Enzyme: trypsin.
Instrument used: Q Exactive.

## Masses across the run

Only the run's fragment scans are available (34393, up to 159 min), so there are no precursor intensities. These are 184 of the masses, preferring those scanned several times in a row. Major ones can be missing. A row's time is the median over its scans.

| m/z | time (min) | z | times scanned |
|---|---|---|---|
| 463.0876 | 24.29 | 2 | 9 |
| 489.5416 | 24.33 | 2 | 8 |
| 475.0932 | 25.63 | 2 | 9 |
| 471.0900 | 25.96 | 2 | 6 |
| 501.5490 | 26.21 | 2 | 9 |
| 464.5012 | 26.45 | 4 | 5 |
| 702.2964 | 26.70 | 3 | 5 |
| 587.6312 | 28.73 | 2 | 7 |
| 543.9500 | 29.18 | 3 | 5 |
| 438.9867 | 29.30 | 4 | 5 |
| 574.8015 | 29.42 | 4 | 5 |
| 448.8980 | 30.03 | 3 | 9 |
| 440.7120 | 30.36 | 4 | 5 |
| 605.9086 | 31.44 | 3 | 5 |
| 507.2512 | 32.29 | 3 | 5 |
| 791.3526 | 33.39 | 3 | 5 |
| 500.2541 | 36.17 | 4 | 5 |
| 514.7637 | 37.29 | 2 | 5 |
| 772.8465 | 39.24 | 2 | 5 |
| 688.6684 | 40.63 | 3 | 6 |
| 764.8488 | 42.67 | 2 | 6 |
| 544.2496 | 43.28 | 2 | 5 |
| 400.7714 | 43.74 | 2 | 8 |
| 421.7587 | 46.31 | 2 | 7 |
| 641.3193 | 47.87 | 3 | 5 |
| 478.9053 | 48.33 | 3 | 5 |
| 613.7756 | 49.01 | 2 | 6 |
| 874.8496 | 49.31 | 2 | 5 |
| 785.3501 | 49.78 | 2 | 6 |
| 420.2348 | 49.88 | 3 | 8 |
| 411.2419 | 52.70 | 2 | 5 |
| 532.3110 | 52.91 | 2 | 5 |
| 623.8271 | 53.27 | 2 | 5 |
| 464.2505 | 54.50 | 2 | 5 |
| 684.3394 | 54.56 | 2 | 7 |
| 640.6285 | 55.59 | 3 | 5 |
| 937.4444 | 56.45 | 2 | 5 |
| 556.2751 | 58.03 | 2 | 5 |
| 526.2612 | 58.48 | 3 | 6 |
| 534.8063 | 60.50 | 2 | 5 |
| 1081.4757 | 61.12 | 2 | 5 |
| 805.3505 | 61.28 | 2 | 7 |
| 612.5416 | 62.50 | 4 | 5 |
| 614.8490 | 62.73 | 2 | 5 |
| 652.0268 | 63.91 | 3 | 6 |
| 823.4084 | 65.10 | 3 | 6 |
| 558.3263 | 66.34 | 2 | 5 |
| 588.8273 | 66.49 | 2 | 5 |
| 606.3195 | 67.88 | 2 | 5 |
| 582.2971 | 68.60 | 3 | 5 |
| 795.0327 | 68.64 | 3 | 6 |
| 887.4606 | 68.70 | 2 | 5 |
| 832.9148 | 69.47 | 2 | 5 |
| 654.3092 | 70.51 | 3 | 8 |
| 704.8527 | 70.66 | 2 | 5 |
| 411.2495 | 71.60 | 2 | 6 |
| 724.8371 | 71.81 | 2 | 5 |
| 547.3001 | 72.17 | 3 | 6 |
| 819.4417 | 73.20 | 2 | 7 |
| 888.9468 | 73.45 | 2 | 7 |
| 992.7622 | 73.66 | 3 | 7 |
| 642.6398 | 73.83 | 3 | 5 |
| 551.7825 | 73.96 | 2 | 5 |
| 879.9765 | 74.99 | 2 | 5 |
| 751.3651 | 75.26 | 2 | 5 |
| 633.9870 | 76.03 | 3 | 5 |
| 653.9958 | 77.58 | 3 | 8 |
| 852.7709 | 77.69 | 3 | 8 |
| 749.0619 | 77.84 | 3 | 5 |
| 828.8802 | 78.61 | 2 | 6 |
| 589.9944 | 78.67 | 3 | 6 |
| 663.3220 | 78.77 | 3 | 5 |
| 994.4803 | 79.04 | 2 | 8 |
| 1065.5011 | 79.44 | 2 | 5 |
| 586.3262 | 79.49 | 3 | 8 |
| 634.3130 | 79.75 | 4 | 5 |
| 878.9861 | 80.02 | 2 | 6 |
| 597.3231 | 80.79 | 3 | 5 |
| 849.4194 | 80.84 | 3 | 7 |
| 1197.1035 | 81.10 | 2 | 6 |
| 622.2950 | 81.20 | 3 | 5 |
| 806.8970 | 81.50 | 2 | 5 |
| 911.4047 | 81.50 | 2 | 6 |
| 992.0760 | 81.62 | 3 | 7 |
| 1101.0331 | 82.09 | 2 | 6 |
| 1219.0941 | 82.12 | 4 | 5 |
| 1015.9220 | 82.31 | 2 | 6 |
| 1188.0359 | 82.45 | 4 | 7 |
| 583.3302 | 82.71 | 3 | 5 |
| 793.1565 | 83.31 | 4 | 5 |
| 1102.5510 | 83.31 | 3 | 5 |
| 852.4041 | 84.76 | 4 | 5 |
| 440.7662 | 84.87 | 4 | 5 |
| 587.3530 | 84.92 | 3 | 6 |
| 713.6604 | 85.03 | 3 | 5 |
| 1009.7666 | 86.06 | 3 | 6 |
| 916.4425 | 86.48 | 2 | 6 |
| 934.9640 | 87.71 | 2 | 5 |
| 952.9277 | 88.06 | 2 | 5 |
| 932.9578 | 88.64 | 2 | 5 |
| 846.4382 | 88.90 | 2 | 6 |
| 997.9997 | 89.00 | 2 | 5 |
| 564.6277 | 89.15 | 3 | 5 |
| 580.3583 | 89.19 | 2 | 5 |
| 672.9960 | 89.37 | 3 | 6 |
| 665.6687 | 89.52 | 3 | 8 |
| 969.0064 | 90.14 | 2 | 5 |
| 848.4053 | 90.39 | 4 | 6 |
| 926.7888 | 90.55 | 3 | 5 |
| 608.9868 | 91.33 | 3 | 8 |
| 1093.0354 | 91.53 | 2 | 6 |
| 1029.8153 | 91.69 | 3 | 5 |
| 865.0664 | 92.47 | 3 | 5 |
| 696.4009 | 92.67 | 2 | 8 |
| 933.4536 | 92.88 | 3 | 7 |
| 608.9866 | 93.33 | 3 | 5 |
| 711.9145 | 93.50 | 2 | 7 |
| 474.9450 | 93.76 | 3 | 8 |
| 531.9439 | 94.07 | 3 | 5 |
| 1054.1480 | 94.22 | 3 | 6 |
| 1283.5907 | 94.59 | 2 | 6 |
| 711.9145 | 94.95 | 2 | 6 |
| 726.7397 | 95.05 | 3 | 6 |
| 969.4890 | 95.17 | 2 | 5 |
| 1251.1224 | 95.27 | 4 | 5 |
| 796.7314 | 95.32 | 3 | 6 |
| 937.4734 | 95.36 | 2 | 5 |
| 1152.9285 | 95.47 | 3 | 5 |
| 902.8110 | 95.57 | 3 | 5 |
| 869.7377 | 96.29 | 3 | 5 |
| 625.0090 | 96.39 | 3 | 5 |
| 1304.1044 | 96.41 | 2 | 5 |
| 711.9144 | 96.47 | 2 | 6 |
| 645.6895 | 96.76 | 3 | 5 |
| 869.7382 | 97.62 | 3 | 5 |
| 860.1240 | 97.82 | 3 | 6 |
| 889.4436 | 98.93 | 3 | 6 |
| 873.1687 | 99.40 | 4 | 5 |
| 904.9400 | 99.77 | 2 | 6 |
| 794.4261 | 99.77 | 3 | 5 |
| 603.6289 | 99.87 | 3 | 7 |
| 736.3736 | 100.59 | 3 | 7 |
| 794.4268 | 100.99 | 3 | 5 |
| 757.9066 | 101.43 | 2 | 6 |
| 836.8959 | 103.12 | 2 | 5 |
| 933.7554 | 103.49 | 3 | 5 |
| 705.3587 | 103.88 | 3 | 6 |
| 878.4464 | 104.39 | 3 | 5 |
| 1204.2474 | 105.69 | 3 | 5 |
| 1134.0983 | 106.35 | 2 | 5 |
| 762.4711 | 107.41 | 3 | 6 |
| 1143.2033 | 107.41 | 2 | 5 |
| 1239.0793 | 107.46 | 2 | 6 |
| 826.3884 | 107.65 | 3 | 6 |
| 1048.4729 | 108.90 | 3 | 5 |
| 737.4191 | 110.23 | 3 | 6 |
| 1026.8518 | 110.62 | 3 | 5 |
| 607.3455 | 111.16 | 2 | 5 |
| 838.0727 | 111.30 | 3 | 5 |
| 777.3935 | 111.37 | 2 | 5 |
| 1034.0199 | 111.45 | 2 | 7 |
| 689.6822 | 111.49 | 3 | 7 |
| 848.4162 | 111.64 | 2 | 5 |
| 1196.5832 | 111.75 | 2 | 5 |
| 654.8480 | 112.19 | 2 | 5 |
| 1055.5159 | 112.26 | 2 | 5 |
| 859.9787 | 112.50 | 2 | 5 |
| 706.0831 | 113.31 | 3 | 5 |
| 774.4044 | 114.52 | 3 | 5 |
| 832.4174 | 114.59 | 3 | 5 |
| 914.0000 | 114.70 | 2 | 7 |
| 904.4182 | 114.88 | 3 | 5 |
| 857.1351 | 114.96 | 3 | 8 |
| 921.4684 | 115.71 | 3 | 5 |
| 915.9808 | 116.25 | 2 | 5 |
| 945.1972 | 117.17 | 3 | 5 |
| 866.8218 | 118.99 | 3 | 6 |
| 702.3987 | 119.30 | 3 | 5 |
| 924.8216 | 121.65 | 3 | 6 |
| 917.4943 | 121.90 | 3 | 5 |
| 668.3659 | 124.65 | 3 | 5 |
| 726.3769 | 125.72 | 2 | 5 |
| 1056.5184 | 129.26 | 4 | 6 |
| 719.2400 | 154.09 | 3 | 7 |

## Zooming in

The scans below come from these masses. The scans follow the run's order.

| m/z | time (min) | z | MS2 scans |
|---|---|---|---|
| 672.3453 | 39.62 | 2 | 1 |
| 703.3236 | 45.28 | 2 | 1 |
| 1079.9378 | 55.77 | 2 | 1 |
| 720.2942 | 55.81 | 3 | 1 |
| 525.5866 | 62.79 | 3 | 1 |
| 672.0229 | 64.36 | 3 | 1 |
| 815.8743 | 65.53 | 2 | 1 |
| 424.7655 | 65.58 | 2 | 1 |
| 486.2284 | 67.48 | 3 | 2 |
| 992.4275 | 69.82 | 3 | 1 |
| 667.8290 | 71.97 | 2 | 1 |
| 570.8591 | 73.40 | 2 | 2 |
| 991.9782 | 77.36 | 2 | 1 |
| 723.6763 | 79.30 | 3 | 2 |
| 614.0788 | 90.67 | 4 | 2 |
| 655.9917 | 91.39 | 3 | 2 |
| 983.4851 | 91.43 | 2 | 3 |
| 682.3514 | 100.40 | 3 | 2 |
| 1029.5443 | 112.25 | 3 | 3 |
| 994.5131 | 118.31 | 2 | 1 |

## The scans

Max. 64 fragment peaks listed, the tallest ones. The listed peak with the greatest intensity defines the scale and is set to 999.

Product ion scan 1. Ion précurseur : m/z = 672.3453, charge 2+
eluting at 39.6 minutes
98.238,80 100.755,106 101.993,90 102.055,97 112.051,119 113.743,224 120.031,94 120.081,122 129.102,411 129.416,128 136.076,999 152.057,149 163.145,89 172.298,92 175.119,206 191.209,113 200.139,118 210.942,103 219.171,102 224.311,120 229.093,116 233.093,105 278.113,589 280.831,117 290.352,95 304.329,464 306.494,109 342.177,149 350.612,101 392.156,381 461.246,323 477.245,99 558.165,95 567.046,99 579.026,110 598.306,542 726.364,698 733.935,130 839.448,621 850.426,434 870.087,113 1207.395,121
Assignment: YNNLLQHASQR (confidence 99%)
Peak annotations:
98.238,80[?] 100.755,106[?] 101.993,90[?] 102.055,97[?] 112.051,119[?] 113.743,224[?] 120.031,94[?] 120.081,122[?] 129.102,411[?] 129.416,128[?] 136.076,999[Imm-Y] 152.057,149[?] 163.145,89[?] 172.298,92[?] 175.119,206[y1] 191.209,113[?] 200.139,118[?] 210.942,103[?] 219.171,102[?] 224.311,120[?] 229.093,116[int(NN)] 233.093,105[?] 278.113,589[b2] 280.831,117[?] 290.352,95[?] 304.329,464[?] 306.494,109[?] 342.177,149[int(NNL)] 350.612,101[?] 392.156,381[b3] 461.246,323[y4] 477.245,99[?] 558.165,95[?] 567.046,99[?] 579.026,110[?] 598.306,542[y5] 726.364,698[y6] 733.935,130[?] 839.448,621[y7] 850.426,434[?] 870.087,113[?] 1207.395,121[?]

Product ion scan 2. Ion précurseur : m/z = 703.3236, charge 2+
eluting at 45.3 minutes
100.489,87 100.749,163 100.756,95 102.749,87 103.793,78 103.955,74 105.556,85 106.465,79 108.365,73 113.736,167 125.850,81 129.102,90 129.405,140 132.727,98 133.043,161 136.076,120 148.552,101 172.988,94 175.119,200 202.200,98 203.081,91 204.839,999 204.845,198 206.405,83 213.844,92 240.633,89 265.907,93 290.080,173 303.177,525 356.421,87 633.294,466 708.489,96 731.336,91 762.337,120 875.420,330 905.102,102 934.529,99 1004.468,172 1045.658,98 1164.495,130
Assignment: GAIC(cam)ELESQDQR (confidence 99%)
Peak annotations:
100.489,87[?] 100.749,163[?] 100.756,95[?] 102.749,87[?] 103.793,78[?] 103.955,74[?] 105.556,85[?] 106.465,79[?] 108.365,73[?] 113.736,167[?] 125.850,81[?] 129.102,90[?] 129.405,140[?] 132.727,98[?] 133.043,161[Imm-C(cam)] 136.076,120[?] 148.552,101[?] 172.988,94[?] 175.119,200[y1] 202.200,98[?] 203.081,91[?] 204.839,999[?] 204.845,198[?] 206.405,83[?] 213.844,92[?] 240.633,89[?] 265.907,93[?] 290.080,173[?] 303.177,525[y2] 356.421,87[?] 633.294,466[y5] 708.489,96[?] 731.336,91[?] 762.337,120[y6] 875.420,330[y7] 905.102,102[?] 934.529,99[?] 1004.468,172[y8] 1045.658,98[?] 1164.495,130[y9]

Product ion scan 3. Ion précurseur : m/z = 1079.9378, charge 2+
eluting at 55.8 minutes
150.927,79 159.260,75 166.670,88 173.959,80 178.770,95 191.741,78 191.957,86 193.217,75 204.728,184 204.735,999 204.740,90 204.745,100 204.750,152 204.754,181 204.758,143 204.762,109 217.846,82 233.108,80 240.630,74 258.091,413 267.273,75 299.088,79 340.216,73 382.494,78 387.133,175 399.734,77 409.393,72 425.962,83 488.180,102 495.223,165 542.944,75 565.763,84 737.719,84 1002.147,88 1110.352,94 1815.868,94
Assignment: VEPC(cam)ETC(cam)TC(cam)NGGLWSC(cam)TK (confidence 60%)
Peak annotations:
150.927,79[?] 159.260,75[?] 166.670,88[?] 173.959,80[?] 178.770,95[?] 191.741,78[?] 191.957,86[?] 193.217,75[?] 204.728,184[?] 204.735,999[?] 204.740,90[?] 204.745,100[?] 204.750,152[?] 204.754,181[?] 204.758,143[?] 204.762,109[?] 217.846,82[?] 233.108,80[?] 240.630,74[?] 258.091,413[?] 267.273,75[?] 299.088,79[?] 340.216,73[?] 382.494,78[?] 387.133,175[?] 399.734,77[?] 409.393,72[?] 425.962,83[?] 488.180,102[?] 495.223,165[y4] 542.944,75[?] 565.763,84[?] 737.719,84[?] 1002.147,88[?] 1110.352,94[?] 1815.868,94[?]

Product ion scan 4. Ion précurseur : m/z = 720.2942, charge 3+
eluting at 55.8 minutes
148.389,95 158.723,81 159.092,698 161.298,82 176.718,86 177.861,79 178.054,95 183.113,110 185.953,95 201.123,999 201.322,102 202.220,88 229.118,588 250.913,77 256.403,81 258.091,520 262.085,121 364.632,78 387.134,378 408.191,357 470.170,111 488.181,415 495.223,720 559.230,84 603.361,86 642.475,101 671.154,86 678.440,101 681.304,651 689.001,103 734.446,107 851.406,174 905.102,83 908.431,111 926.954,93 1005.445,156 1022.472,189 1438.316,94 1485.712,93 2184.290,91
Assignment: VEPC(cam)ETC(cam)TC(cam)NGGLWSC(cam)TK (confidence 90%)
Peak annotations:
148.389,95[?] 158.723,81[?] 159.092,698[Imm-W] 161.298,82[?] 176.718,86[?] 177.861,79[?] 178.054,95[?] 183.113,110[?] 185.953,95[?] 201.123,999[a2] 201.322,102[?] 202.220,88[?] 229.118,588[b2] 250.913,77[?] 256.403,81[?] 258.091,520[int(PC(cam))] 262.085,121[int(TC(cam))] 364.632,78[?] 387.134,378[int(EPC(cam))] 408.191,357[y3] 470.170,111[?] 488.181,415[int(PC(cam)ET)] 495.223,720[y4] 559.230,84[?] 603.361,86[?] 642.475,101[?] 671.154,86[?] 678.440,101[?] 681.304,651[y5] 689.001,103[?] 734.446,107[?] 851.406,174[y7] 905.102,83[?] 908.431,111[y8] 926.954,93[?] 1005.445,156[y9-17] 1022.472,189[y9] 1438.316,94[?] 1485.712,93[?] 2184.290,91[?]

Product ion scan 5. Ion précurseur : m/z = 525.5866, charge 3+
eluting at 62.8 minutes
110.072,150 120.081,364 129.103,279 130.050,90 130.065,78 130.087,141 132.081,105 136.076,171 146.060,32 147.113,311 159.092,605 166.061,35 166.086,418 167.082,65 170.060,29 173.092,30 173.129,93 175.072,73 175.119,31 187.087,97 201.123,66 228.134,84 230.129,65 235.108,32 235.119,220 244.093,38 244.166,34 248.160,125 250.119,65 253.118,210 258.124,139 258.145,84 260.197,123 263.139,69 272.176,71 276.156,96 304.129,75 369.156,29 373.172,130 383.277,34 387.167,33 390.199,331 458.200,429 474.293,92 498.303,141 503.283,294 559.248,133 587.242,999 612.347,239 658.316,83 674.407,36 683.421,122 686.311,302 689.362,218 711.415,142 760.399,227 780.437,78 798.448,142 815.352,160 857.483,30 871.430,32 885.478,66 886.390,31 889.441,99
Assignment: RDADEVEAWINEK (confidence 99%)
Peak annotations:
110.072,150[?] 120.081,364[?] 129.103,279[y1-18] 130.050,90[?] 130.065,78[?] 130.087,141[y1-17] 132.081,105[?] 136.076,171[?] 146.060,32[?] 147.113,311[y1] 159.092,605[Imm-W] 166.061,35[?] 166.086,418[?] 167.082,65[?] 170.060,29[?] 173.092,30[?] 173.129,93[?] 175.072,73[?] 175.119,31[?] 187.087,97[y3-17^2+] 201.123,66[?] 228.134,84[int(IN)] 230.129,65[int(AW-28)] 235.108,32[?] 235.119,220[?] 244.093,38[int(NE)] 244.166,34[?] 248.160,125[?] 250.119,65[?] 253.118,210[?] 258.124,139[int(AW)] 258.145,84[y2-18] 260.197,123[?] 263.139,69[?] 272.176,71[?] 276.156,96[y2] 304.129,75[?] 369.156,29[int(EAW-18)] 373.172,130[y3-17] 383.277,34[?] 387.167,33[int(EAW)] 390.199,331[y3] 458.200,429[b4] 474.293,92[?] 498.303,141[?] 503.283,294[y4] 559.248,133[a5] 587.242,999[b5] 612.347,239[?] 658.316,83[a6] 674.407,36[?] 683.421,122[?] 686.311,302[b6] 689.362,218[y5] 711.415,142[?] 760.399,227[y6] 780.437,78[?] 798.448,142[?] 815.352,160[b7] 857.483,30[?] 871.430,32[y7-18] 885.478,66[?] 886.390,31[b8] 889.441,99[y7]

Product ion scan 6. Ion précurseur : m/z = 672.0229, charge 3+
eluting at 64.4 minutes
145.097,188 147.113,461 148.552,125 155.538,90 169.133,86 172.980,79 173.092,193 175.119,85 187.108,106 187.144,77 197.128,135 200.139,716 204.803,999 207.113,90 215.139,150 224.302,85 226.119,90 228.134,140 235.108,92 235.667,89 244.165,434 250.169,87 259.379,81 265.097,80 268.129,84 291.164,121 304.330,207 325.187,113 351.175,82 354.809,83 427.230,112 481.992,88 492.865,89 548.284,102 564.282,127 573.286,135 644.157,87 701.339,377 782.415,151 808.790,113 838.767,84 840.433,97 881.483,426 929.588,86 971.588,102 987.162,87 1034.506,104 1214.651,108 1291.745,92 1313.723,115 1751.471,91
Assignment: TAQIRPDVVSFVHTNMAK (confidence 90%)
Peak annotations:
145.097,188[a2] 147.113,461[y1] 148.552,125[?] 155.538,90[?] 169.133,86[?] 172.980,79[?] 173.092,193[b2] 175.119,85[?] 187.108,106[?] 187.144,77[?] 197.128,135[?] 200.139,716[y2-18] 204.803,999[?] 207.113,90[?] 215.139,150[?] 224.302,85[?] 226.119,90[?] 228.134,140[?] 235.108,92[?] 235.667,89[?] 244.165,434[?] 250.169,87[?] 259.379,81[?] 265.097,80[?] 268.129,84[?] 291.164,121[?] 304.330,207[?] 325.187,113[?] 351.175,82[y6^2+] 354.809,83[?] 427.230,112[?] 481.992,88[?] 492.865,89[?] 548.284,102[?] 564.282,127[y5] 573.286,135[?] 644.157,87[?] 701.339,377[y6] 782.415,151[b7] 808.790,113[?] 838.767,84[?] 840.433,97[?] 881.483,426[b8] 929.588,86[?] 971.588,102[?] 987.162,87[?] 1034.506,104[y9] 1214.651,108[b11] 1291.745,92[?] 1313.723,115[b12] 1751.471,91[?]

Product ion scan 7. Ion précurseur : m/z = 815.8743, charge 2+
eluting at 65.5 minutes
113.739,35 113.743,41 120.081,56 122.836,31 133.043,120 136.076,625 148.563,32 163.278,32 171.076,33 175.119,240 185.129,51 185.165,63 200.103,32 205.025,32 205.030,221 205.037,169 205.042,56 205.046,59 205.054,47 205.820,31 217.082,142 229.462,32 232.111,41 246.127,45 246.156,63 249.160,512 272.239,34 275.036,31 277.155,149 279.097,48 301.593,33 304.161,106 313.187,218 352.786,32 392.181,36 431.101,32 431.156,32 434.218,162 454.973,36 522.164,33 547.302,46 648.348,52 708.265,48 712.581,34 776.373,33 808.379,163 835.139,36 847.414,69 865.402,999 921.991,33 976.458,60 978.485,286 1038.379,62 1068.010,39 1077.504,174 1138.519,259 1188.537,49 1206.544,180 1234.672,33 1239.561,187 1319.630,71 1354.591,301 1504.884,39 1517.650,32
Assignment: IYDTC(cam)IGC(cam)TLC(cam)VR (confidence 99%)
Peak annotations:
113.739,35[?] 113.743,41[?] 120.081,56[?] 122.836,31[?] 133.043,120[Imm-C(cam)] 136.076,625[Imm-Y] 148.563,32[?] 163.278,32[?] 171.076,33[?] 175.119,240[y1] 185.129,51[?] 185.165,63[?] 200.103,32[?] 205.025,32[?] 205.030,221[?] 205.037,169[?] 205.042,56[?] 205.046,59[?] 205.054,47[?] 205.820,31[?] 217.082,142[int(DT)] 229.462,32[?] 232.111,41[?] 246.127,45[?] 246.156,63[?] 249.160,512[a2] 272.239,34[?] 275.036,31[?] 277.155,149[b2] 279.097,48[int(YD)] 301.593,33[?] 304.161,106[?] 313.187,218[?] 352.786,32[?] 392.181,36[b3] 431.101,32[?] 431.156,32[?] 434.218,162[y3] 454.973,36[?] 522.164,33[?] 547.302,46[y4] 648.348,52[y5] 708.265,48[?] 712.581,34[?] 776.373,33[?] 808.379,163[y6] 835.139,36[?] 847.414,69[?] 865.402,999[y7] 921.991,33[?] 976.458,60[?] 978.485,286[y8] 1038.379,62[?] 1068.010,39[?] 1077.504,174[?] 1138.519,259[y9] 1188.537,49[?] 1206.544,180[?] 1234.672,33[?] 1239.561,187[y10] 1319.630,71[?] 1354.591,301[y11] 1504.884,39[?] 1517.650,32[y12]
Another precursor seems to contribute: IAQLETELEETEAR (2+), giving b2 185.129, y2 246.156, b3 313.187, y7 847.414, y8 976.458, y9 1077.504, y10 1206.544, y11 1319.630

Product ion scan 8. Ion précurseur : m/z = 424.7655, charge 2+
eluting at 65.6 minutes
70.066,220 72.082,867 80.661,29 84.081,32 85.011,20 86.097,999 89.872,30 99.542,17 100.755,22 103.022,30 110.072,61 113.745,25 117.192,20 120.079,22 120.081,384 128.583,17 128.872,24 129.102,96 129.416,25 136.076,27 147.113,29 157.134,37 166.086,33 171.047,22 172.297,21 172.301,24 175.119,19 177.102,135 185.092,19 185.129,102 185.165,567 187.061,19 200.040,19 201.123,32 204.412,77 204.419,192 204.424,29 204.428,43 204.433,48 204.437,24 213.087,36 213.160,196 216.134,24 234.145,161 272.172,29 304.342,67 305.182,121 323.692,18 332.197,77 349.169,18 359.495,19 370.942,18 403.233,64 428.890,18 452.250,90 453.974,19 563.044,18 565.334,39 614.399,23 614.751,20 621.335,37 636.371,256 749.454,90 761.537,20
Assignment: VIAHRPR (confidence 35%); or VIARHPR (confidence 10%)
Different peptides fit this precursor.
Peak annotations for the first candidate:
70.066,220[Imm-P] 72.082,867[Imm-V] 80.661,29[?] 84.081,32[?] 85.011,20[?] 86.097,999[Imm-L/I] 89.872,30[?] 99.542,17[?] 100.755,22[?] 103.022,30[?] 110.072,61[Imm-H] 113.745,25[?] 117.192,20[?] 120.079,22[?] 120.081,384[?] 128.583,17[?] 128.872,24[?] 129.102,96[?] 129.416,25[?] 136.076,27[?] 147.113,29[?] 157.134,37[int(IA-28)] 166.086,33[?] 171.047,22[?] 172.297,21[?] 172.301,24[?] 175.119,19[y1] 177.102,135[?] 185.092,19[?] 185.129,102[int(IA)] 185.165,567[a2] 187.061,19[?] 200.040,19[?] 201.123,32[?] 204.412,77[?] 204.419,192[?] 204.424,29[?] 204.428,43[?] 204.433,48[?] 204.437,24[?] 213.087,36[?] 213.160,196[b2] 216.134,24[?] 234.145,161[?] 272.172,29[y2] 304.342,67[?] 305.182,121[?] 323.692,18[?] 332.197,77[?] 349.169,18[?] 359.495,19[?] 370.942,18[?] 403.233,64[?] 428.890,18[?] 452.250,90[?] 453.974,19[?] 563.044,18[?] 565.334,39[y4] 614.399,23[?] 614.751,20[?] 621.335,37[?] 636.371,256[y5] 749.454,90[y6] 761.537,20[?]

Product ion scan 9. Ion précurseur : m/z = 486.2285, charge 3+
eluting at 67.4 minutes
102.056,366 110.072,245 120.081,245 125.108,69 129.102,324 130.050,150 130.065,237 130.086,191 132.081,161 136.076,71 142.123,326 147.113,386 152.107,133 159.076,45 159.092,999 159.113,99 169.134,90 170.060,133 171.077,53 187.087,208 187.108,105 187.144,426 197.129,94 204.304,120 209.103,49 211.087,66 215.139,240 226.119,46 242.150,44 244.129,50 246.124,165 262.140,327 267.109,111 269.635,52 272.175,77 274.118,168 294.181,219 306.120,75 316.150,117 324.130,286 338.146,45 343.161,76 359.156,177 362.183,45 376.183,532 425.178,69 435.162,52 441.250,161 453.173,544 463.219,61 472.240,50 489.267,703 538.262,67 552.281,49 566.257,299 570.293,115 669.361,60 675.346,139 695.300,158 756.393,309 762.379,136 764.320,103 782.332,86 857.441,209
Assignment: DAHELESWINDK (confidence 99%)
Peak annotations:
102.056,366[Imm-E] 110.072,245[Imm-H] 120.081,245[?] 125.108,69[?] 129.102,324[y1-18] 130.050,150[?] 130.065,237[?] 130.086,191[y1-17] 132.081,161[?] 136.076,71[?] 142.123,326[?] 147.113,386[y1] 152.107,133[?] 159.076,45[a2] 159.092,999[Imm-W] 159.113,99[?] 169.134,90[?] 170.060,133[?] 171.077,53[?] 187.087,208[?] 187.108,105[?] 187.144,426[?] 197.129,94[?] 204.304,120[?] 209.103,49[int(AH)] 211.087,66[?] 215.139,240[?] 226.119,46[?] 242.150,44[?] 244.129,50[y2-18] 246.124,165[int(SW-28)] 262.140,327[y2] 267.109,111[int(HE)] 269.635,52[?] 272.175,77[?] 274.118,168[int(SW)] 294.181,219[?] 306.120,75[b3-18] 316.150,117[?] 324.130,286[b3] 338.146,45[int(AHE)] 343.161,76[int(IND)] 359.156,177[y3-17] 362.183,45[?] 376.183,532[y3] 425.178,69[a4] 435.162,52[b4-18] 441.250,161[?] 453.173,544[b4] 463.219,61[?] 472.240,50[y4-17] 489.267,703[y4] 538.262,67[a5] 552.281,49[?] 566.257,299[b5] 570.293,115[?] 669.361,60[?] 675.346,139[y5] 695.300,158[b6] 756.393,309[?] 762.379,136[y6] 764.320,103[b7-18] 782.332,86[b7] 857.441,209[?]
Another precursor seems to contribute: LTSVEFFK (2+), giving b2 215.139, y2 294.181, y3 441.250, y4 570.293, y5 669.361, y6 756.393, y7 857.441

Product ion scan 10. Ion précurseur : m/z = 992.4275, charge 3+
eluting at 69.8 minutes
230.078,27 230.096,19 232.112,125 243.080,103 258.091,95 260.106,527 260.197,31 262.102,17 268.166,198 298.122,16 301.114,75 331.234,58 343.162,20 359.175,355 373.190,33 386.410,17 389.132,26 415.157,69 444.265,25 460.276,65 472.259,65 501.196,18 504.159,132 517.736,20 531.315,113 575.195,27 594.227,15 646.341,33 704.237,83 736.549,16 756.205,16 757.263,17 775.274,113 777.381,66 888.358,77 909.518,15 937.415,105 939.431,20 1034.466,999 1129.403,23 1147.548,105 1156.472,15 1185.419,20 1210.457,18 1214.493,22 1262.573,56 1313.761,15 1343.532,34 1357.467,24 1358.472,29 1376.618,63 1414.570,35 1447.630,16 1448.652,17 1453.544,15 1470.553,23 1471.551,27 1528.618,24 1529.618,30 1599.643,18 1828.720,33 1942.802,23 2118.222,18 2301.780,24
Assignment: VC(cam)VLGDASHC(cam)DEANANDIPC(cam)MDAEALK (confidence 99%)
Peak annotations:
230.078,27[int(ND)] 230.096,19[int(PC(cam)-28)] 232.112,125[a2] 243.080,103[?] 258.091,95[int(PC(cam))] 260.106,527[b2] 260.197,31[y2] 262.102,17[?] 268.166,198[?] 298.122,16[?] 301.114,75[int(AND)] 331.234,58[y3] 343.162,20[int(NDI)] 359.175,355[b3] 373.190,33[int(C(cam)VL)] 386.410,17[?] 389.132,26[int(PC(cam)M)] 415.157,69[int(NAND)] 444.265,25[a4] 460.276,65[y4] 472.259,65[b4] 501.196,18[?] 504.159,132[int(PC(cam)MD)] 517.736,20[y9^2+] 531.315,113[y5] 575.195,27[int(PC(cam)MDA)] 594.227,15[?] 646.341,33[y6] 704.237,83[int(PC(cam)MDAE)] 736.549,16[?] 756.205,16[?] 757.263,17[?] 775.274,113[?] 777.381,66[y7] 888.358,77[?] 909.518,15[?] 937.415,105[y8] 939.431,20[b9] 1034.466,999[y9] 1129.403,23[?] 1147.548,105[y10] 1156.472,15[b21-18^2+] 1185.419,20[?] 1210.457,18[?] 1214.493,22[b11] 1262.573,56[y11] 1313.761,15[?] 1343.532,34[b12] 1357.467,24[?] 1358.472,29[?] 1376.618,63[y12] 1414.570,35[b13] 1447.630,16[?] 1448.652,17[?] 1453.544,15[?] 1470.553,23[?] 1471.551,27[?] 1528.618,24[b14] 1529.618,30[b14 isotope] 1599.643,18[b15] 1828.720,33[b17] 1942.802,23[?] 2118.222,18[?] 2301.780,24[?]

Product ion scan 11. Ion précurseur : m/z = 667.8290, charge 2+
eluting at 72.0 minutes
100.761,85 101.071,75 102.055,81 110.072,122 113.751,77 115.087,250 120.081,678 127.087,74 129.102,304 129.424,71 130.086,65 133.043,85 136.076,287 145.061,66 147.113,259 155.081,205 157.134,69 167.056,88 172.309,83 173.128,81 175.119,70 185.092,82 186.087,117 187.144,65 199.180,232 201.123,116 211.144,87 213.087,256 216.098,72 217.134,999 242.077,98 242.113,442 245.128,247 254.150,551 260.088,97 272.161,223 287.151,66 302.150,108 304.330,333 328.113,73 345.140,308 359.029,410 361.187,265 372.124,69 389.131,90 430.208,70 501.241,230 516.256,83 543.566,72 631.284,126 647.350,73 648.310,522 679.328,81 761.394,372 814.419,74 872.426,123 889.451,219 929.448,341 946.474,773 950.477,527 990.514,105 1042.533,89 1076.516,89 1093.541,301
Assignment: SGPFGQIFRPDN (confidence 99%)
Peak annotations:
100.761,85[?] 101.071,75[Imm-Q] 102.055,81[?] 110.072,122[?] 113.751,77[?] 115.087,250[?] 120.081,678[Imm-F] 127.087,74[?] 129.102,304[?] 129.424,71[?] 130.086,65[?] 133.043,85[?] 136.076,287[?] 145.061,66[b2] 147.113,259[?] 155.081,205[?] 157.134,69[?] 167.056,88[?] 172.309,83[?] 173.128,81[?] 175.119,70[?] 185.092,82[?] 186.087,117[?] 187.144,65[?] 199.180,232[?] 201.123,116[?] 211.144,87[?] 213.087,256[?] 216.098,72[?] 217.134,999[?] 242.077,98[?] 242.113,442[b3] 245.128,247[?] 254.150,551[?] 260.088,97[?] 272.161,223[?] 287.151,66[?] 302.150,108[int(GPF)] 304.330,333[?] 328.113,73[y3-17] 345.140,308[y3] 359.029,410[?] 361.187,265[?] 372.124,69[?] 389.131,90[?] 430.208,70[int(PFGQ)] 501.241,230[y4] 516.256,83[int(FRPD)] 543.566,72[?] 631.284,126[y5-17] 647.350,73[?] 648.310,522[y5] 679.328,81[?] 761.394,372[y6] 814.419,74[?] 872.426,123[y7-17] 889.451,219[y7] 929.448,341[y8-17] 946.474,773[y8] 950.477,527[?] 990.514,105[b9] 1042.533,89[?] 1076.516,89[y9-17] 1093.541,301[y9]

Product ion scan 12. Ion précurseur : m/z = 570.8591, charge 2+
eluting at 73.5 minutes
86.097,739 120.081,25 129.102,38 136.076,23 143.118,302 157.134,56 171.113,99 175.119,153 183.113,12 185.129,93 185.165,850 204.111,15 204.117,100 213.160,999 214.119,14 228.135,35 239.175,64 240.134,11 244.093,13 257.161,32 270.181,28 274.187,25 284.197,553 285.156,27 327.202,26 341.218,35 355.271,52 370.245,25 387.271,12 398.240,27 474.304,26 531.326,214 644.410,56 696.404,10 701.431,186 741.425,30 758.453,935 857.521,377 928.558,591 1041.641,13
Assignment: VLAVGGREIVK (confidence 99%)
Peak annotations:
86.097,739[Imm-L/I] 120.081,25[?] 129.102,38[y1-18] 136.076,23[?] 143.118,302[int(AV-28)] 157.134,56[int(LA-28)] 171.113,99[int(AV)] 175.119,153[?] 183.113,12[?] 185.129,93[int(LA)] 185.165,850[a2] 204.111,15[?] 204.117,100[?] 213.160,999[b2] 214.119,14[int(VGG)] 228.135,35[int(AVG)] 239.175,64[?] 240.134,11[?] 244.093,13[?] 257.161,32[?] 270.181,28[?] 274.187,25[?] 284.197,553[b3] 285.156,27[int(AVGG)] 327.202,26[?] 341.218,35[int(LAVG)] 355.271,52[?] 370.245,25[?] 387.271,12[?] 398.240,27[?] 474.304,26[?] 531.326,214[?] 644.410,56[y5] 696.404,10[?] 701.431,186[y6] 741.425,30[y7-17] 758.453,935[y7] 857.521,377[y8] 928.558,591[y9] 1041.641,13[y10]

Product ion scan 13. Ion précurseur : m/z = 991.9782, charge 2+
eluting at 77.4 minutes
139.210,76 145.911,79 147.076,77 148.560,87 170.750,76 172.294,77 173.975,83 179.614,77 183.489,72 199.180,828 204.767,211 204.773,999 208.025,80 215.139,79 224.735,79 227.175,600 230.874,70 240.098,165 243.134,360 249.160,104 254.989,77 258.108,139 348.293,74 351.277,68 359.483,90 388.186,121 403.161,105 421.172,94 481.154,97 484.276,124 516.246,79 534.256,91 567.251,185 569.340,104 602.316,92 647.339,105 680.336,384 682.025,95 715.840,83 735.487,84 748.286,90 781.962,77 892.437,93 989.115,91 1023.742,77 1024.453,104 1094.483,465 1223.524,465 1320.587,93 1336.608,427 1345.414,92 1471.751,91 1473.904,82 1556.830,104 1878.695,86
Assignment: LLEQYLEANNDIRNDY (confidence 90%)
Peak annotations:
139.210,76[?] 145.911,79[?] 147.076,77[?] 148.560,87[?] 170.750,76[?] 172.294,77[?] 173.975,83[?] 179.614,77[?] 183.489,72[?] 199.180,828[a2] 204.767,211[?] 204.773,999[?] 208.025,80[?] 215.139,79[int(LE-28)] 224.735,79[?] 227.175,600[b2] 230.874,70[?] 240.098,165[int(EQ-18)] 243.134,360[int(LE)] 249.160,104[?] 254.989,77[?] 258.108,139[int(EQ)] 348.293,74[?] 351.277,68[?] 359.483,90[?] 388.186,121[?] 403.161,105[int(EQY-18)] 421.172,94[int(EQY)] 481.154,97[?] 484.276,124[b4] 516.246,79[?] 534.256,91[int(LEQY)] 567.251,185[y4] 569.340,104[?] 602.316,92[?] 647.339,105[b5] 680.336,384[y5] 682.025,95[?] 715.840,83[?] 735.487,84[?] 748.286,90[?] 781.962,77[?] 892.437,93[b15-18^2+] 989.115,91[?] 1023.742,77[?] 1024.453,104[?] 1094.483,465[y9] 1223.524,465[y10] 1320.587,93[?] 1336.608,427[y11] 1345.414,92[?] 1471.751,91[?] 1473.904,82[?] 1556.830,104[?] 1878.695,86[?]

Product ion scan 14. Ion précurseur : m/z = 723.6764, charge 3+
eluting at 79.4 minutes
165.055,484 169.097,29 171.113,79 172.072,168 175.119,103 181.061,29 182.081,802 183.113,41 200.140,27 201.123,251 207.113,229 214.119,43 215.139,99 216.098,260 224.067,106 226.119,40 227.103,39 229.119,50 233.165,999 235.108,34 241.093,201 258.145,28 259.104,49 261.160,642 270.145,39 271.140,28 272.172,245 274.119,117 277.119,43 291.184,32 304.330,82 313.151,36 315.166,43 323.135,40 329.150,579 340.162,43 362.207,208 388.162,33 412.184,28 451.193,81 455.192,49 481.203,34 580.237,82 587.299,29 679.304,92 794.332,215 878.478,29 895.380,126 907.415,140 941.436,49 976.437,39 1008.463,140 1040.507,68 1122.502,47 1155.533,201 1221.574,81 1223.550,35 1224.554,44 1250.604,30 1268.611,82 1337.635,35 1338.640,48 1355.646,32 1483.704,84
Assignment: FLTPSEHEVDISQVNGSFY (confidence 99%)
Peak annotations:
165.055,484[?] 169.097,29[?] 171.113,79[?] 172.072,168[int(NG)] 175.119,103[?] 181.061,29[?] 182.081,802[y1] 183.113,41[int(IS-18)] 200.140,27[?] 201.123,251[int(IS)] 207.113,229[int(SF-28)] 214.119,43[int(VN)] 215.139,99[int(LT)] 216.098,260[int(SQ)] 224.067,106[?] 226.119,40[?] 227.103,39[?] 229.119,50[int(EV)] 233.165,999[a2] 235.108,34[int(SF)] 241.093,201[int(NGS-18)] 258.145,28[?] 259.104,49[int(NGS)] 261.160,642[b2] 270.145,39[?] 271.140,28[int(VNG)] 272.172,245[?] 274.119,117[?] 277.119,43[?] 291.184,32[?] 304.330,82[?] 313.151,36[?] 315.166,43[int(SQV)] 323.135,40[?] 329.150,579[y2] 340.162,43[?] 362.207,208[b3] 388.162,33[?] 412.184,28[?] 451.193,81[int(PSEH)] 455.192,49[y4-18] 481.203,34[int(HEVD)] 580.237,82[int(PSEHE)] 587.299,29[?] 679.304,92[int(PSEHEV)] 794.332,215[?] 878.478,29[?] 895.380,126[?] 907.415,140[?] 941.436,49[b8] 976.437,39[?] 1008.463,140[?] 1040.507,68[b9] 1122.502,47[?] 1155.533,201[b10] 1221.574,81[?] 1223.550,35[?] 1224.554,44[?] 1250.604,30[b11-18] 1268.611,82[b11] 1337.635,35[b12-18] 1338.640,48[b12-18 isotope] 1355.646,32[b12] 1483.704,84[b13]

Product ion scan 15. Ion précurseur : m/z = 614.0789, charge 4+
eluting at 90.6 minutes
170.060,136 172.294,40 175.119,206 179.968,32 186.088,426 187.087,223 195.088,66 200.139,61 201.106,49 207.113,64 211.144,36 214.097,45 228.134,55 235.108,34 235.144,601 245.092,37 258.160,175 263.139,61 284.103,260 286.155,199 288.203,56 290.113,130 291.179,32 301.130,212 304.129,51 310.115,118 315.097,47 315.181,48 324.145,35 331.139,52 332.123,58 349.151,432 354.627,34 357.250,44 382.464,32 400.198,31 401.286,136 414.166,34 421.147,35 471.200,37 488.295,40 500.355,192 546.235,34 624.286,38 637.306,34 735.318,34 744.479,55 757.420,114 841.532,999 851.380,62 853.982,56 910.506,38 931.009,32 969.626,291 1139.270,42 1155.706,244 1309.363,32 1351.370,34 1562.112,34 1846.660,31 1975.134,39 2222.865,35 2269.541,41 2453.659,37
Assignment: NAYVWNLQDGHWKPMLVILR (confidence 99%)
Peak annotations:
170.060,136[?] 172.294,40[?] 175.119,206[y1] 179.968,32[?] 186.088,426[b2] 187.087,223[?] 195.088,66[int(GH)] 200.139,61[int(NL-28)] 201.106,49[?] 207.113,64[int(AY-28)] 211.144,36[?] 214.097,45[?] 228.134,55[int(NL)] 235.108,34[int(AY)] 235.144,601[int(YV-28)] 245.092,37[?] 258.160,175[int(VW-28)] 263.139,61[int(YV)] 284.103,260[?] 286.155,199[int(VW)] 288.203,56[y2] 290.113,130[?] 291.179,32[?] 301.130,212[int(WN)] 304.129,51[?] 310.115,118[int(DGH)] 315.097,47[?] 315.181,48[int(WK)] 324.145,35[int(HW)] 331.139,52[b3-18] 332.123,58[b3-17] 349.151,432[b3] 354.627,34[?] 357.250,44[?] 382.464,32[?] 400.198,31[int(VWN)] 401.286,136[y3] 414.166,34[?] 421.147,35[?] 471.200,37[?] 488.295,40[?] 500.355,192[y4] 546.235,34[?] 624.286,38[?] 637.306,34[?] 735.318,34[?] 744.479,55[y6] 757.420,114[?] 841.532,999[y7] 851.380,62[?] 853.982,56[?] 910.506,38[y15^2+] 931.009,32[?] 969.626,291[y8] 1139.270,42[?] 1155.706,244[y9] 1309.363,32[?] 1351.370,34[?] 1562.112,34[?] 1846.660,31[?] 1975.134,39[?] 2222.865,35[?] 2269.541,41[?] 2453.659,37[?]

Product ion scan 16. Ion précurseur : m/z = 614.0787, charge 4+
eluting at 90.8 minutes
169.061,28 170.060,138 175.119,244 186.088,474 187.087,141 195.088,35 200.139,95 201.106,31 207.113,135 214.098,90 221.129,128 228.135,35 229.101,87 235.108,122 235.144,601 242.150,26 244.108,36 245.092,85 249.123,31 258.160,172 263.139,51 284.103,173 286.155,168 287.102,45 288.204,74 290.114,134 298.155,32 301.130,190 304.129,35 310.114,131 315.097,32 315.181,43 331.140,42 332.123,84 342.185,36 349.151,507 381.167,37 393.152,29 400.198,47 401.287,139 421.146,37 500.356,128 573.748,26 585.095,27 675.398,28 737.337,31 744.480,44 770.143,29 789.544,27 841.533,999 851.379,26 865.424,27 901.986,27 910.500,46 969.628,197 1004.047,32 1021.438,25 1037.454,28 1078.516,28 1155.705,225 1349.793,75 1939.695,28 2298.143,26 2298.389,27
The same precursor as scan 15 and at about the same time. Recurring here: that scan's y2, y3, y4, y6, y7, y8, y9 and y15^2+.
Assignment: NAYVWNLQDGHWKPMLVILR (confidence 99%)
Peak annotations:
169.061,28[b2-17] 170.060,138[?] 175.119,244[y1] 186.088,474[b2] 187.087,141[?] 195.088,35[int(GH)] 200.139,95[int(NL-28)] 201.106,31[int(PM-28)] 207.113,135[int(AY-28)] 214.098,90[?] 221.129,128[?] 228.135,35[int(NL)] 229.101,87[int(PM)] 235.108,122[int(AY)] 235.144,601[int(YV-28)] 242.150,26[int(LQ)] 244.108,36[?] 245.092,85[?] 249.123,31[?] 258.160,172[int(VW-28)] 263.139,51[int(YV)] 284.103,173[?] 286.155,168[int(VW)] 287.102,45[?] 288.204,74[y2] 290.114,134[?] 298.155,32[?] 301.130,190[int(WN)] 304.129,35[?] 310.114,131[int(DGH)] 315.097,32[?] 315.181,43[int(WK)] 331.140,42[b3-18] 332.123,84[b3-17] 342.185,36[int(PML)] 349.151,507[b3] 381.167,37[int(GHW)] 393.152,29[?] 400.198,47[int(VWN)] 401.287,139[y3] 421.146,37[?] 500.356,128[y4] 573.748,26[?] 585.095,27[?] 675.398,28[y11^2+] 737.337,31[?] 744.480,44[y6] 770.143,29[?] 789.544,27[?] 841.533,999[y7] 851.379,26[?] 865.424,27[?] 901.986,27[y15-17^2+] 910.500,46[y15^2+] 969.628,197[y8] 1004.047,32[?] 1021.438,25[?] 1037.454,28[?] 1078.516,28[?] 1155.705,225[y9] 1349.793,75[y11] 1939.695,28[?] 2298.143,26[?] 2298.389,27[?]

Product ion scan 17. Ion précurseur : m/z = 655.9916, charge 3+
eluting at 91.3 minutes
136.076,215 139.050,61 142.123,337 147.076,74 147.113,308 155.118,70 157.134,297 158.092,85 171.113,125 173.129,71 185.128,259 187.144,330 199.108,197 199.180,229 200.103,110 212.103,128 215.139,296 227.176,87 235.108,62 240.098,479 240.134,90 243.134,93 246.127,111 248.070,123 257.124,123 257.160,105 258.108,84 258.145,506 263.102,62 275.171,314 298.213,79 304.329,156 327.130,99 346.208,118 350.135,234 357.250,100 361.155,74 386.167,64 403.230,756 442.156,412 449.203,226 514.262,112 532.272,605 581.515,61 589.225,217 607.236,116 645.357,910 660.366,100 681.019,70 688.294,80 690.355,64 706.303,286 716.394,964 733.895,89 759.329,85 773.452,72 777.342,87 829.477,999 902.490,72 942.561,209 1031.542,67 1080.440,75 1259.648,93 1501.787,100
Assignment: EQSDFVASC(cam)ILALEGAQK (confidence 99%)
Peak annotations:
136.076,215[?] 139.050,61[?] 142.123,337[?] 147.076,74[?] 147.113,308[y1] 155.118,70[?] 157.134,297[int(LA-28)] 158.092,85[?] 171.113,125[int(VA)] 173.129,71[?] 185.128,259[int(LA)] 187.144,330[?] 199.108,197[?] 199.180,229[int(IL-28)] 200.103,110[int(AQ)] 212.103,128[?] 215.139,296[int(LE-28)] 227.176,87[int(IL)] 235.108,62[int(DF-28)] 240.098,479[b2-18] 240.134,90[?] 243.134,93[int(LE)] 246.127,111[?] 248.070,123[int(SC(cam))] 257.124,123[int(GAQ)] 257.160,105[y2-18] 258.108,84[b2] 258.145,506[y2-17] 263.102,62[int(DF)] 275.171,314[y2] 298.213,79[int(ILA)] 304.329,156[?] 327.130,99[b3-18] 346.208,118[y3] 350.135,234[int(SDF)] 357.250,100[?] 361.155,74[int(SC(cam)I)] 386.167,64[int(EGAQ)] 403.230,756[y4] 442.156,412[b4-18] 449.203,226[int(SDFV)] 514.262,112[y5-18] 532.272,605[y5] 581.515,61[?] 589.225,217[b5-18] 607.236,116[b5] 645.357,910[y6] 660.366,100[?] 681.019,70[?] 688.294,80[b6-18] 690.355,64[?] 706.303,286[b6] 716.394,964[y7] 733.895,89[?] 759.329,85[b7-18] 773.452,72[?] 777.342,87[b7] 829.477,999[y8] 902.490,72[?] 942.561,209[y9] 1031.542,67[?] 1080.440,75[?] 1259.648,93[?] 1501.787,100[?]

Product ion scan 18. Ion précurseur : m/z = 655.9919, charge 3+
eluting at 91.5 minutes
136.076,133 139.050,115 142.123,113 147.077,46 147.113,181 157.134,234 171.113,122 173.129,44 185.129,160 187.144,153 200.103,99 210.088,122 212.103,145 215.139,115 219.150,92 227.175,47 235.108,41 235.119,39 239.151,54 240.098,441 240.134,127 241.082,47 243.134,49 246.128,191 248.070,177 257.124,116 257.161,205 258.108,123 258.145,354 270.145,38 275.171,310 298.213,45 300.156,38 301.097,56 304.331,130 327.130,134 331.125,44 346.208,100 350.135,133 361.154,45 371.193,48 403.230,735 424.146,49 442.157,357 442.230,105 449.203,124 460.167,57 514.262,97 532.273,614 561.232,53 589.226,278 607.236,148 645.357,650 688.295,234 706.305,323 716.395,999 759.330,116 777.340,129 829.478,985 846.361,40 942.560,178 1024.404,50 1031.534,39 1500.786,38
Same precursor as scan 17 and at about the same time. Shared peaks include that scan's y2, y3, y4, y5, y6, y7, y8 and y9.
Assignment: EQSDFVASC(cam)ILALEGAQK (confidence 99%)
Peak annotations:
136.076,133[?] 139.050,115[?] 142.123,113[?] 147.077,46[?] 147.113,181[y1] 157.134,234[int(LA-28)] 171.113,122[int(VA)] 173.129,44[?] 185.129,160[int(LA)] 187.144,153[?] 200.103,99[int(AQ)] 210.088,122[?] 212.103,145[?] 215.139,115[int(LE-28)] 219.150,92[?] 227.175,47[int(IL)] 235.108,41[?] 235.119,39[?] 239.151,54[?] 240.098,441[b2-18] 240.134,127[?] 241.082,47[b2-17] 243.134,49[int(LE)] 246.128,191[?] 248.070,177[int(SC(cam))] 257.124,116[int(GAQ)] 257.161,205[y2-18] 258.108,123[b2] 258.145,354[y2-17] 270.145,38[?] 275.171,310[y2] 298.213,45[int(ILA)] 300.156,38[int(LEG)] 301.097,56[?] 304.331,130[?] 327.130,134[b3-18] 331.125,44[int(QSD)] 346.208,100[y3] 350.135,133[int(SDF)] 361.154,45[int(SC(cam)I)] 371.193,48[int(ALEG)] 403.230,735[y4] 424.146,49[?] 442.157,357[b4-18] 442.230,105[?] 449.203,124[int(SDFV)] 460.167,57[b4] 514.262,97[y5-18] 532.273,614[y5] 561.232,53[?] 589.226,278[b5-18] 607.236,148[b5] 645.357,650[y6] 688.295,234[b6-18] 706.305,323[b6] 716.395,999[y7] 759.330,116[b7-18] 777.340,129[b7] 829.478,985[y8] 846.361,40[b8-18] 942.560,178[y9] 1024.404,50[b9] 1031.534,39[?] 1500.786,38[?]

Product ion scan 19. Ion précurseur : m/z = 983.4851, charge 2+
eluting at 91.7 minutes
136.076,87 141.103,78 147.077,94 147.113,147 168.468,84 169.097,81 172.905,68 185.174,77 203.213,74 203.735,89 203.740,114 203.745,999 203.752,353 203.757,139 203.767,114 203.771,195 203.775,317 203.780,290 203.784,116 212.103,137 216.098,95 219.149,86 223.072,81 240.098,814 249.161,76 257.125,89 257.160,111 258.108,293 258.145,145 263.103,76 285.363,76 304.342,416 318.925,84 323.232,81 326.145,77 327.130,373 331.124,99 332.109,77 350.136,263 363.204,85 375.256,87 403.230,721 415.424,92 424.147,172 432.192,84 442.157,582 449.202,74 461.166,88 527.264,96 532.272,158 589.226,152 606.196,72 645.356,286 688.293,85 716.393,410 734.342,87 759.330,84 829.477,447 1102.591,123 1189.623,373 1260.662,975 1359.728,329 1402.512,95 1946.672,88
The same neutral mass as scan 18, at another charge and at about the same time. The peaks in common include scan 18's b2, y1, y4, y5, y6, y7 and y8.
Assignment: EQSDFVASC(cam)ILALEGAQK (confidence 99%)
Peak annotations:
136.076,87[?] 141.103,78[?] 147.077,94[?] 147.113,147[y1] 168.468,84[?] 169.097,81[?] 172.905,68[?] 185.174,77[?] 203.213,74[?] 203.735,89[?] 203.740,114[?] 203.745,999[?] 203.752,353[?] 203.757,139[?] 203.767,114[?] 203.771,195[?] 203.775,317[?] 203.780,290[?] 203.784,116[?] 212.103,137[?] 216.098,95[int(QS)] 219.149,86[?] 223.072,81[?] 240.098,814[b2-18] 249.161,76[?] 257.125,89[int(GAQ)] 257.160,111[y2-18] 258.108,293[b2] 258.145,145[y2-17] 263.103,76[int(DF)] 285.363,76[?] 304.342,416[?] 318.925,84[?] 323.232,81[?] 326.145,77[?] 327.130,373[b3-18] 331.124,99[int(QSD)] 332.109,77[?] 350.136,263[int(SDF)] 363.204,85[?] 375.256,87[?] 403.230,721[y4] 415.424,92[?] 424.147,172[?] 432.192,84[int(ASC(cam)I)] 442.157,582[b4-18] 449.202,74[int(SDFV)] 461.166,88[?] 527.264,96[?] 532.272,158[y5] 589.226,152[b5-18] 606.196,72[?] 645.356,286[y6] 688.293,85[b6-18] 716.393,410[y7] 734.342,87[?] 759.330,84[b7-18] 829.477,447[y8] 1102.591,123[y10] 1189.623,373[y11] 1260.662,975[y12] 1359.728,329[y13] 1402.512,95[?] 1946.672,88[?]

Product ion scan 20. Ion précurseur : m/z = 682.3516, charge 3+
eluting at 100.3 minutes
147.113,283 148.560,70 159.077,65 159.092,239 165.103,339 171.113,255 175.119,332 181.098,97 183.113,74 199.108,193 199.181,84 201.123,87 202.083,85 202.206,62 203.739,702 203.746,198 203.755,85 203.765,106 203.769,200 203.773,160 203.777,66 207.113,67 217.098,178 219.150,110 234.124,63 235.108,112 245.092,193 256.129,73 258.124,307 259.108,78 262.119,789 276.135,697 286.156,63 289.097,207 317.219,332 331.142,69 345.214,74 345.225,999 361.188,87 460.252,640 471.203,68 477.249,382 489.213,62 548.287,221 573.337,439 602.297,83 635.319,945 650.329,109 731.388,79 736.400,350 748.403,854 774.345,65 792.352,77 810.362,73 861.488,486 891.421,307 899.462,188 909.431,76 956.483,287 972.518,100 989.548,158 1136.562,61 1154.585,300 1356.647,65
Assignment: FSNSTTTAVFQLLSAC(cam)GIK (confidence 99%)
Peak annotations:
147.113,283[y1] 148.560,70[?] 159.077,65[?] 159.092,239[?] 165.103,339[?] 171.113,255[?] 175.119,332[?] 181.098,97[?] 183.113,74[?] 199.108,193[?] 199.181,84[?] 201.123,87[?] 202.083,85[?] 202.206,62[?] 203.739,702[?] 203.746,198[?] 203.755,85[?] 203.765,106[?] 203.769,200[?] 203.773,160[?] 203.777,66[?] 207.113,67[a2] 217.098,178[b2-18] 219.150,110[?] 234.124,63[?] 235.108,112[b2] 245.092,193[?] 256.129,73[?] 258.124,307[?] 259.108,78[?] 262.119,789[?] 276.135,697[?] 286.156,63[?] 289.097,207[int(AC(cam)G)] 317.219,332[y3] 331.142,69[b3-18] 345.214,74[?] 345.225,999[?] 361.188,87[?] 460.252,640[?] 471.203,68[?] 477.249,382[y4] 489.213,62[?] 548.287,221[y5] 573.337,439[?] 602.297,83[?] 635.319,945[y6] 650.329,109[?] 731.388,79[?] 736.400,350[?] 748.403,854[y7] 774.345,65[?] 792.352,77[b8-18] 810.362,73[b8] 861.488,486[y8] 891.421,307[b9-18] 899.462,188[?] 909.431,76[b9] 956.483,287[?] 972.518,100[y9-17] 989.548,158[y9] 1136.562,61[?] 1154.585,300[?] 1356.647,65[?]

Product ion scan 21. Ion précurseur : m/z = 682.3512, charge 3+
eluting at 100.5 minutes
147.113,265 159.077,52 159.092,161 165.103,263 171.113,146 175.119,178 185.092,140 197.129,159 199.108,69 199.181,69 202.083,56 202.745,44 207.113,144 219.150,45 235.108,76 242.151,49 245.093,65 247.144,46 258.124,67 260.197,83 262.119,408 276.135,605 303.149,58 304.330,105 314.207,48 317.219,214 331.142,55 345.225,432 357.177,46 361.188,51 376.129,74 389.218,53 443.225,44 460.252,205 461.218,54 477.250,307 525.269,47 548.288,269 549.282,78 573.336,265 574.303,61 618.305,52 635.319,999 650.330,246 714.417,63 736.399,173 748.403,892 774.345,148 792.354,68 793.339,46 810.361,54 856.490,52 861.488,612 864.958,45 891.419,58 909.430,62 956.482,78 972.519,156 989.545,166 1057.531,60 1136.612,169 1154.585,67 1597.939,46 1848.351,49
The same precursor as scan 20 and at about the same time. Recurring here: scan 20's y1, y3, y4, y5, y6, y7, y8 and y9.
Assignment: FSNSTTTAVFQLLSAC(cam)GIK (confidence 99%)
Peak annotations:
147.113,265[y1] 159.077,52[int(SA)] 159.092,161[?] 165.103,263[?] 171.113,146[int(AV)] 175.119,178[?] 185.092,140[?] 197.129,159[?] 199.108,69[?] 199.181,69[?] 202.083,56[int(SN)] 202.745,44[?] 207.113,144[a2] 219.150,45[int(VF-28)] 235.108,76[b2] 242.151,49[int(QL)] 245.093,65[?] 247.144,46[int(VF)] 258.124,67[?] 260.197,83[y2] 262.119,408[?] 276.135,605[int(FQ)] 303.149,58[?] 304.330,105[?] 314.207,48[int(LLS)] 317.219,214[y3] 331.142,55[b3-18] 345.225,432[?] 357.177,46[?] 361.188,51[?] 376.129,74[int(SAC(cam)G)] 389.218,53[int(FQL)] 443.225,44[?] 460.252,205[?] 461.218,54[?] 477.250,307[y4] 525.269,47[?] 548.288,269[y5] 549.282,78[?] 573.336,265[?] 574.303,61[?] 618.305,52[?] 635.319,999[y6] 650.330,246[?] 714.417,63[?] 736.399,173[?] 748.403,892[y7] 774.345,148[?] 792.354,68[b8-18] 793.339,46[b8-17] 810.361,54[b8] 856.490,52[?] 861.488,612[y8] 864.958,45[?] 891.419,58[b9-18] 909.430,62[b9] 956.482,78[?] 972.519,156[y9-17] 989.545,166[y9] 1057.531,60[?] 1136.612,169[y10] 1154.585,67[?] 1597.939,46[?] 1848.351,49[?]

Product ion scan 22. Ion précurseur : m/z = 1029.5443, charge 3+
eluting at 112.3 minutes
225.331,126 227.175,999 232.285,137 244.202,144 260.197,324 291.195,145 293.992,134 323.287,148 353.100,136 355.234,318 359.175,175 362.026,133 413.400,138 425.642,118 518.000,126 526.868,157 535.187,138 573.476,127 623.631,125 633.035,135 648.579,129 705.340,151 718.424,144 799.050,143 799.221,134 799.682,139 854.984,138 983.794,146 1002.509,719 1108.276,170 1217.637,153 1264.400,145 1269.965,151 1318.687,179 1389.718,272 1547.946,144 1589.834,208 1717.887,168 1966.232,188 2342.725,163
Assignment: not identified

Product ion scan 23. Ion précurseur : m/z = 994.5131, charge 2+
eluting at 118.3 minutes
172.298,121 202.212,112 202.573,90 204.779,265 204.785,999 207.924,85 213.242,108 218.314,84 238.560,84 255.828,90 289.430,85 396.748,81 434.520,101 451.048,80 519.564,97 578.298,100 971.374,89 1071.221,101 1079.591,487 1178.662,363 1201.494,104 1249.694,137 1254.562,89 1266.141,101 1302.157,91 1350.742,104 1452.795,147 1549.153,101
Assignment: FSNSTTTAVFQLLSACGIK (confidence 90%)
Peak annotations:
172.298,121[?] 202.212,112[?] 202.573,90[?] 204.779,265[?] 204.785,999[?] 207.924,85[?] 213.242,108[?] 218.314,84[?] 238.560,84[?] 255.828,90[?] 289.430,85[?] 396.748,81[?] 434.520,101[?] 451.048,80[?] 519.564,97[?] 578.298,100[y6] 971.374,89[?] 1071.221,101[?] 1079.591,487[y10] 1178.662,363[y11] 1201.494,104[?] 1249.694,137[y12] 1254.562,89[?] 1266.141,101[?] 1302.157,91[?] 1350.742,104[y13] 1452.795,147[?] 1549.153,101[?]

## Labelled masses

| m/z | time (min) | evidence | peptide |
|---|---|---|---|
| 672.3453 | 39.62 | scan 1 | YNNLLQHASQR |
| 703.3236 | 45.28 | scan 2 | GAIC(cam)ELESQDQR |
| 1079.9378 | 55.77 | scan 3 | VEPC(cam)ETC(cam)TC(cam)NGGLWSC(cam)TK (uncertain) |
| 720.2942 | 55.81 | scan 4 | VEPC(cam)ETC(cam)TC(cam)NGGLWSC(cam)TK |
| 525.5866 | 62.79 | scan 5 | RDADEVEAWINEK |
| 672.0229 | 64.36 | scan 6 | TAQIRPDVVSFVHTNMAK |
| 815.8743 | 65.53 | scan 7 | IYDTC(cam)IGC(cam)TLC(cam)VR |
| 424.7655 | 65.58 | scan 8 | VIAHRPR (only a guess) |
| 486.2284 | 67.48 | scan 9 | DAHELESWINDK |
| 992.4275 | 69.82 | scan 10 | VC(cam)VLGDASHC(cam)DEANANDIPC(cam)MDAEALK |
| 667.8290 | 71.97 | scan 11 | SGPFGQIFRPDN |
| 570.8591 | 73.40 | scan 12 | VLAVGGREIVK |
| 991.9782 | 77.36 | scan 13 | LLEQYLEANNDIRNDY |
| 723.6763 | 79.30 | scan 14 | FLTPSEHEVDISQVNGSFY |
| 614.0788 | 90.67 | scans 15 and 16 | NAYVWNLQDGHWKPMLVILR |
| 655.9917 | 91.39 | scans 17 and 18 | EQSDFVASC(cam)ILALEGAQK |
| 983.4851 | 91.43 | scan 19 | EQSDFVASC(cam)ILALEGAQK |
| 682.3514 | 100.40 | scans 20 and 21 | FSNSTTTAVFQLLSAC(cam)GIK |
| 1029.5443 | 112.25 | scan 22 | unassigned |
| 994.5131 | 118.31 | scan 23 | FSNSTTTAVFQLLSACGIK |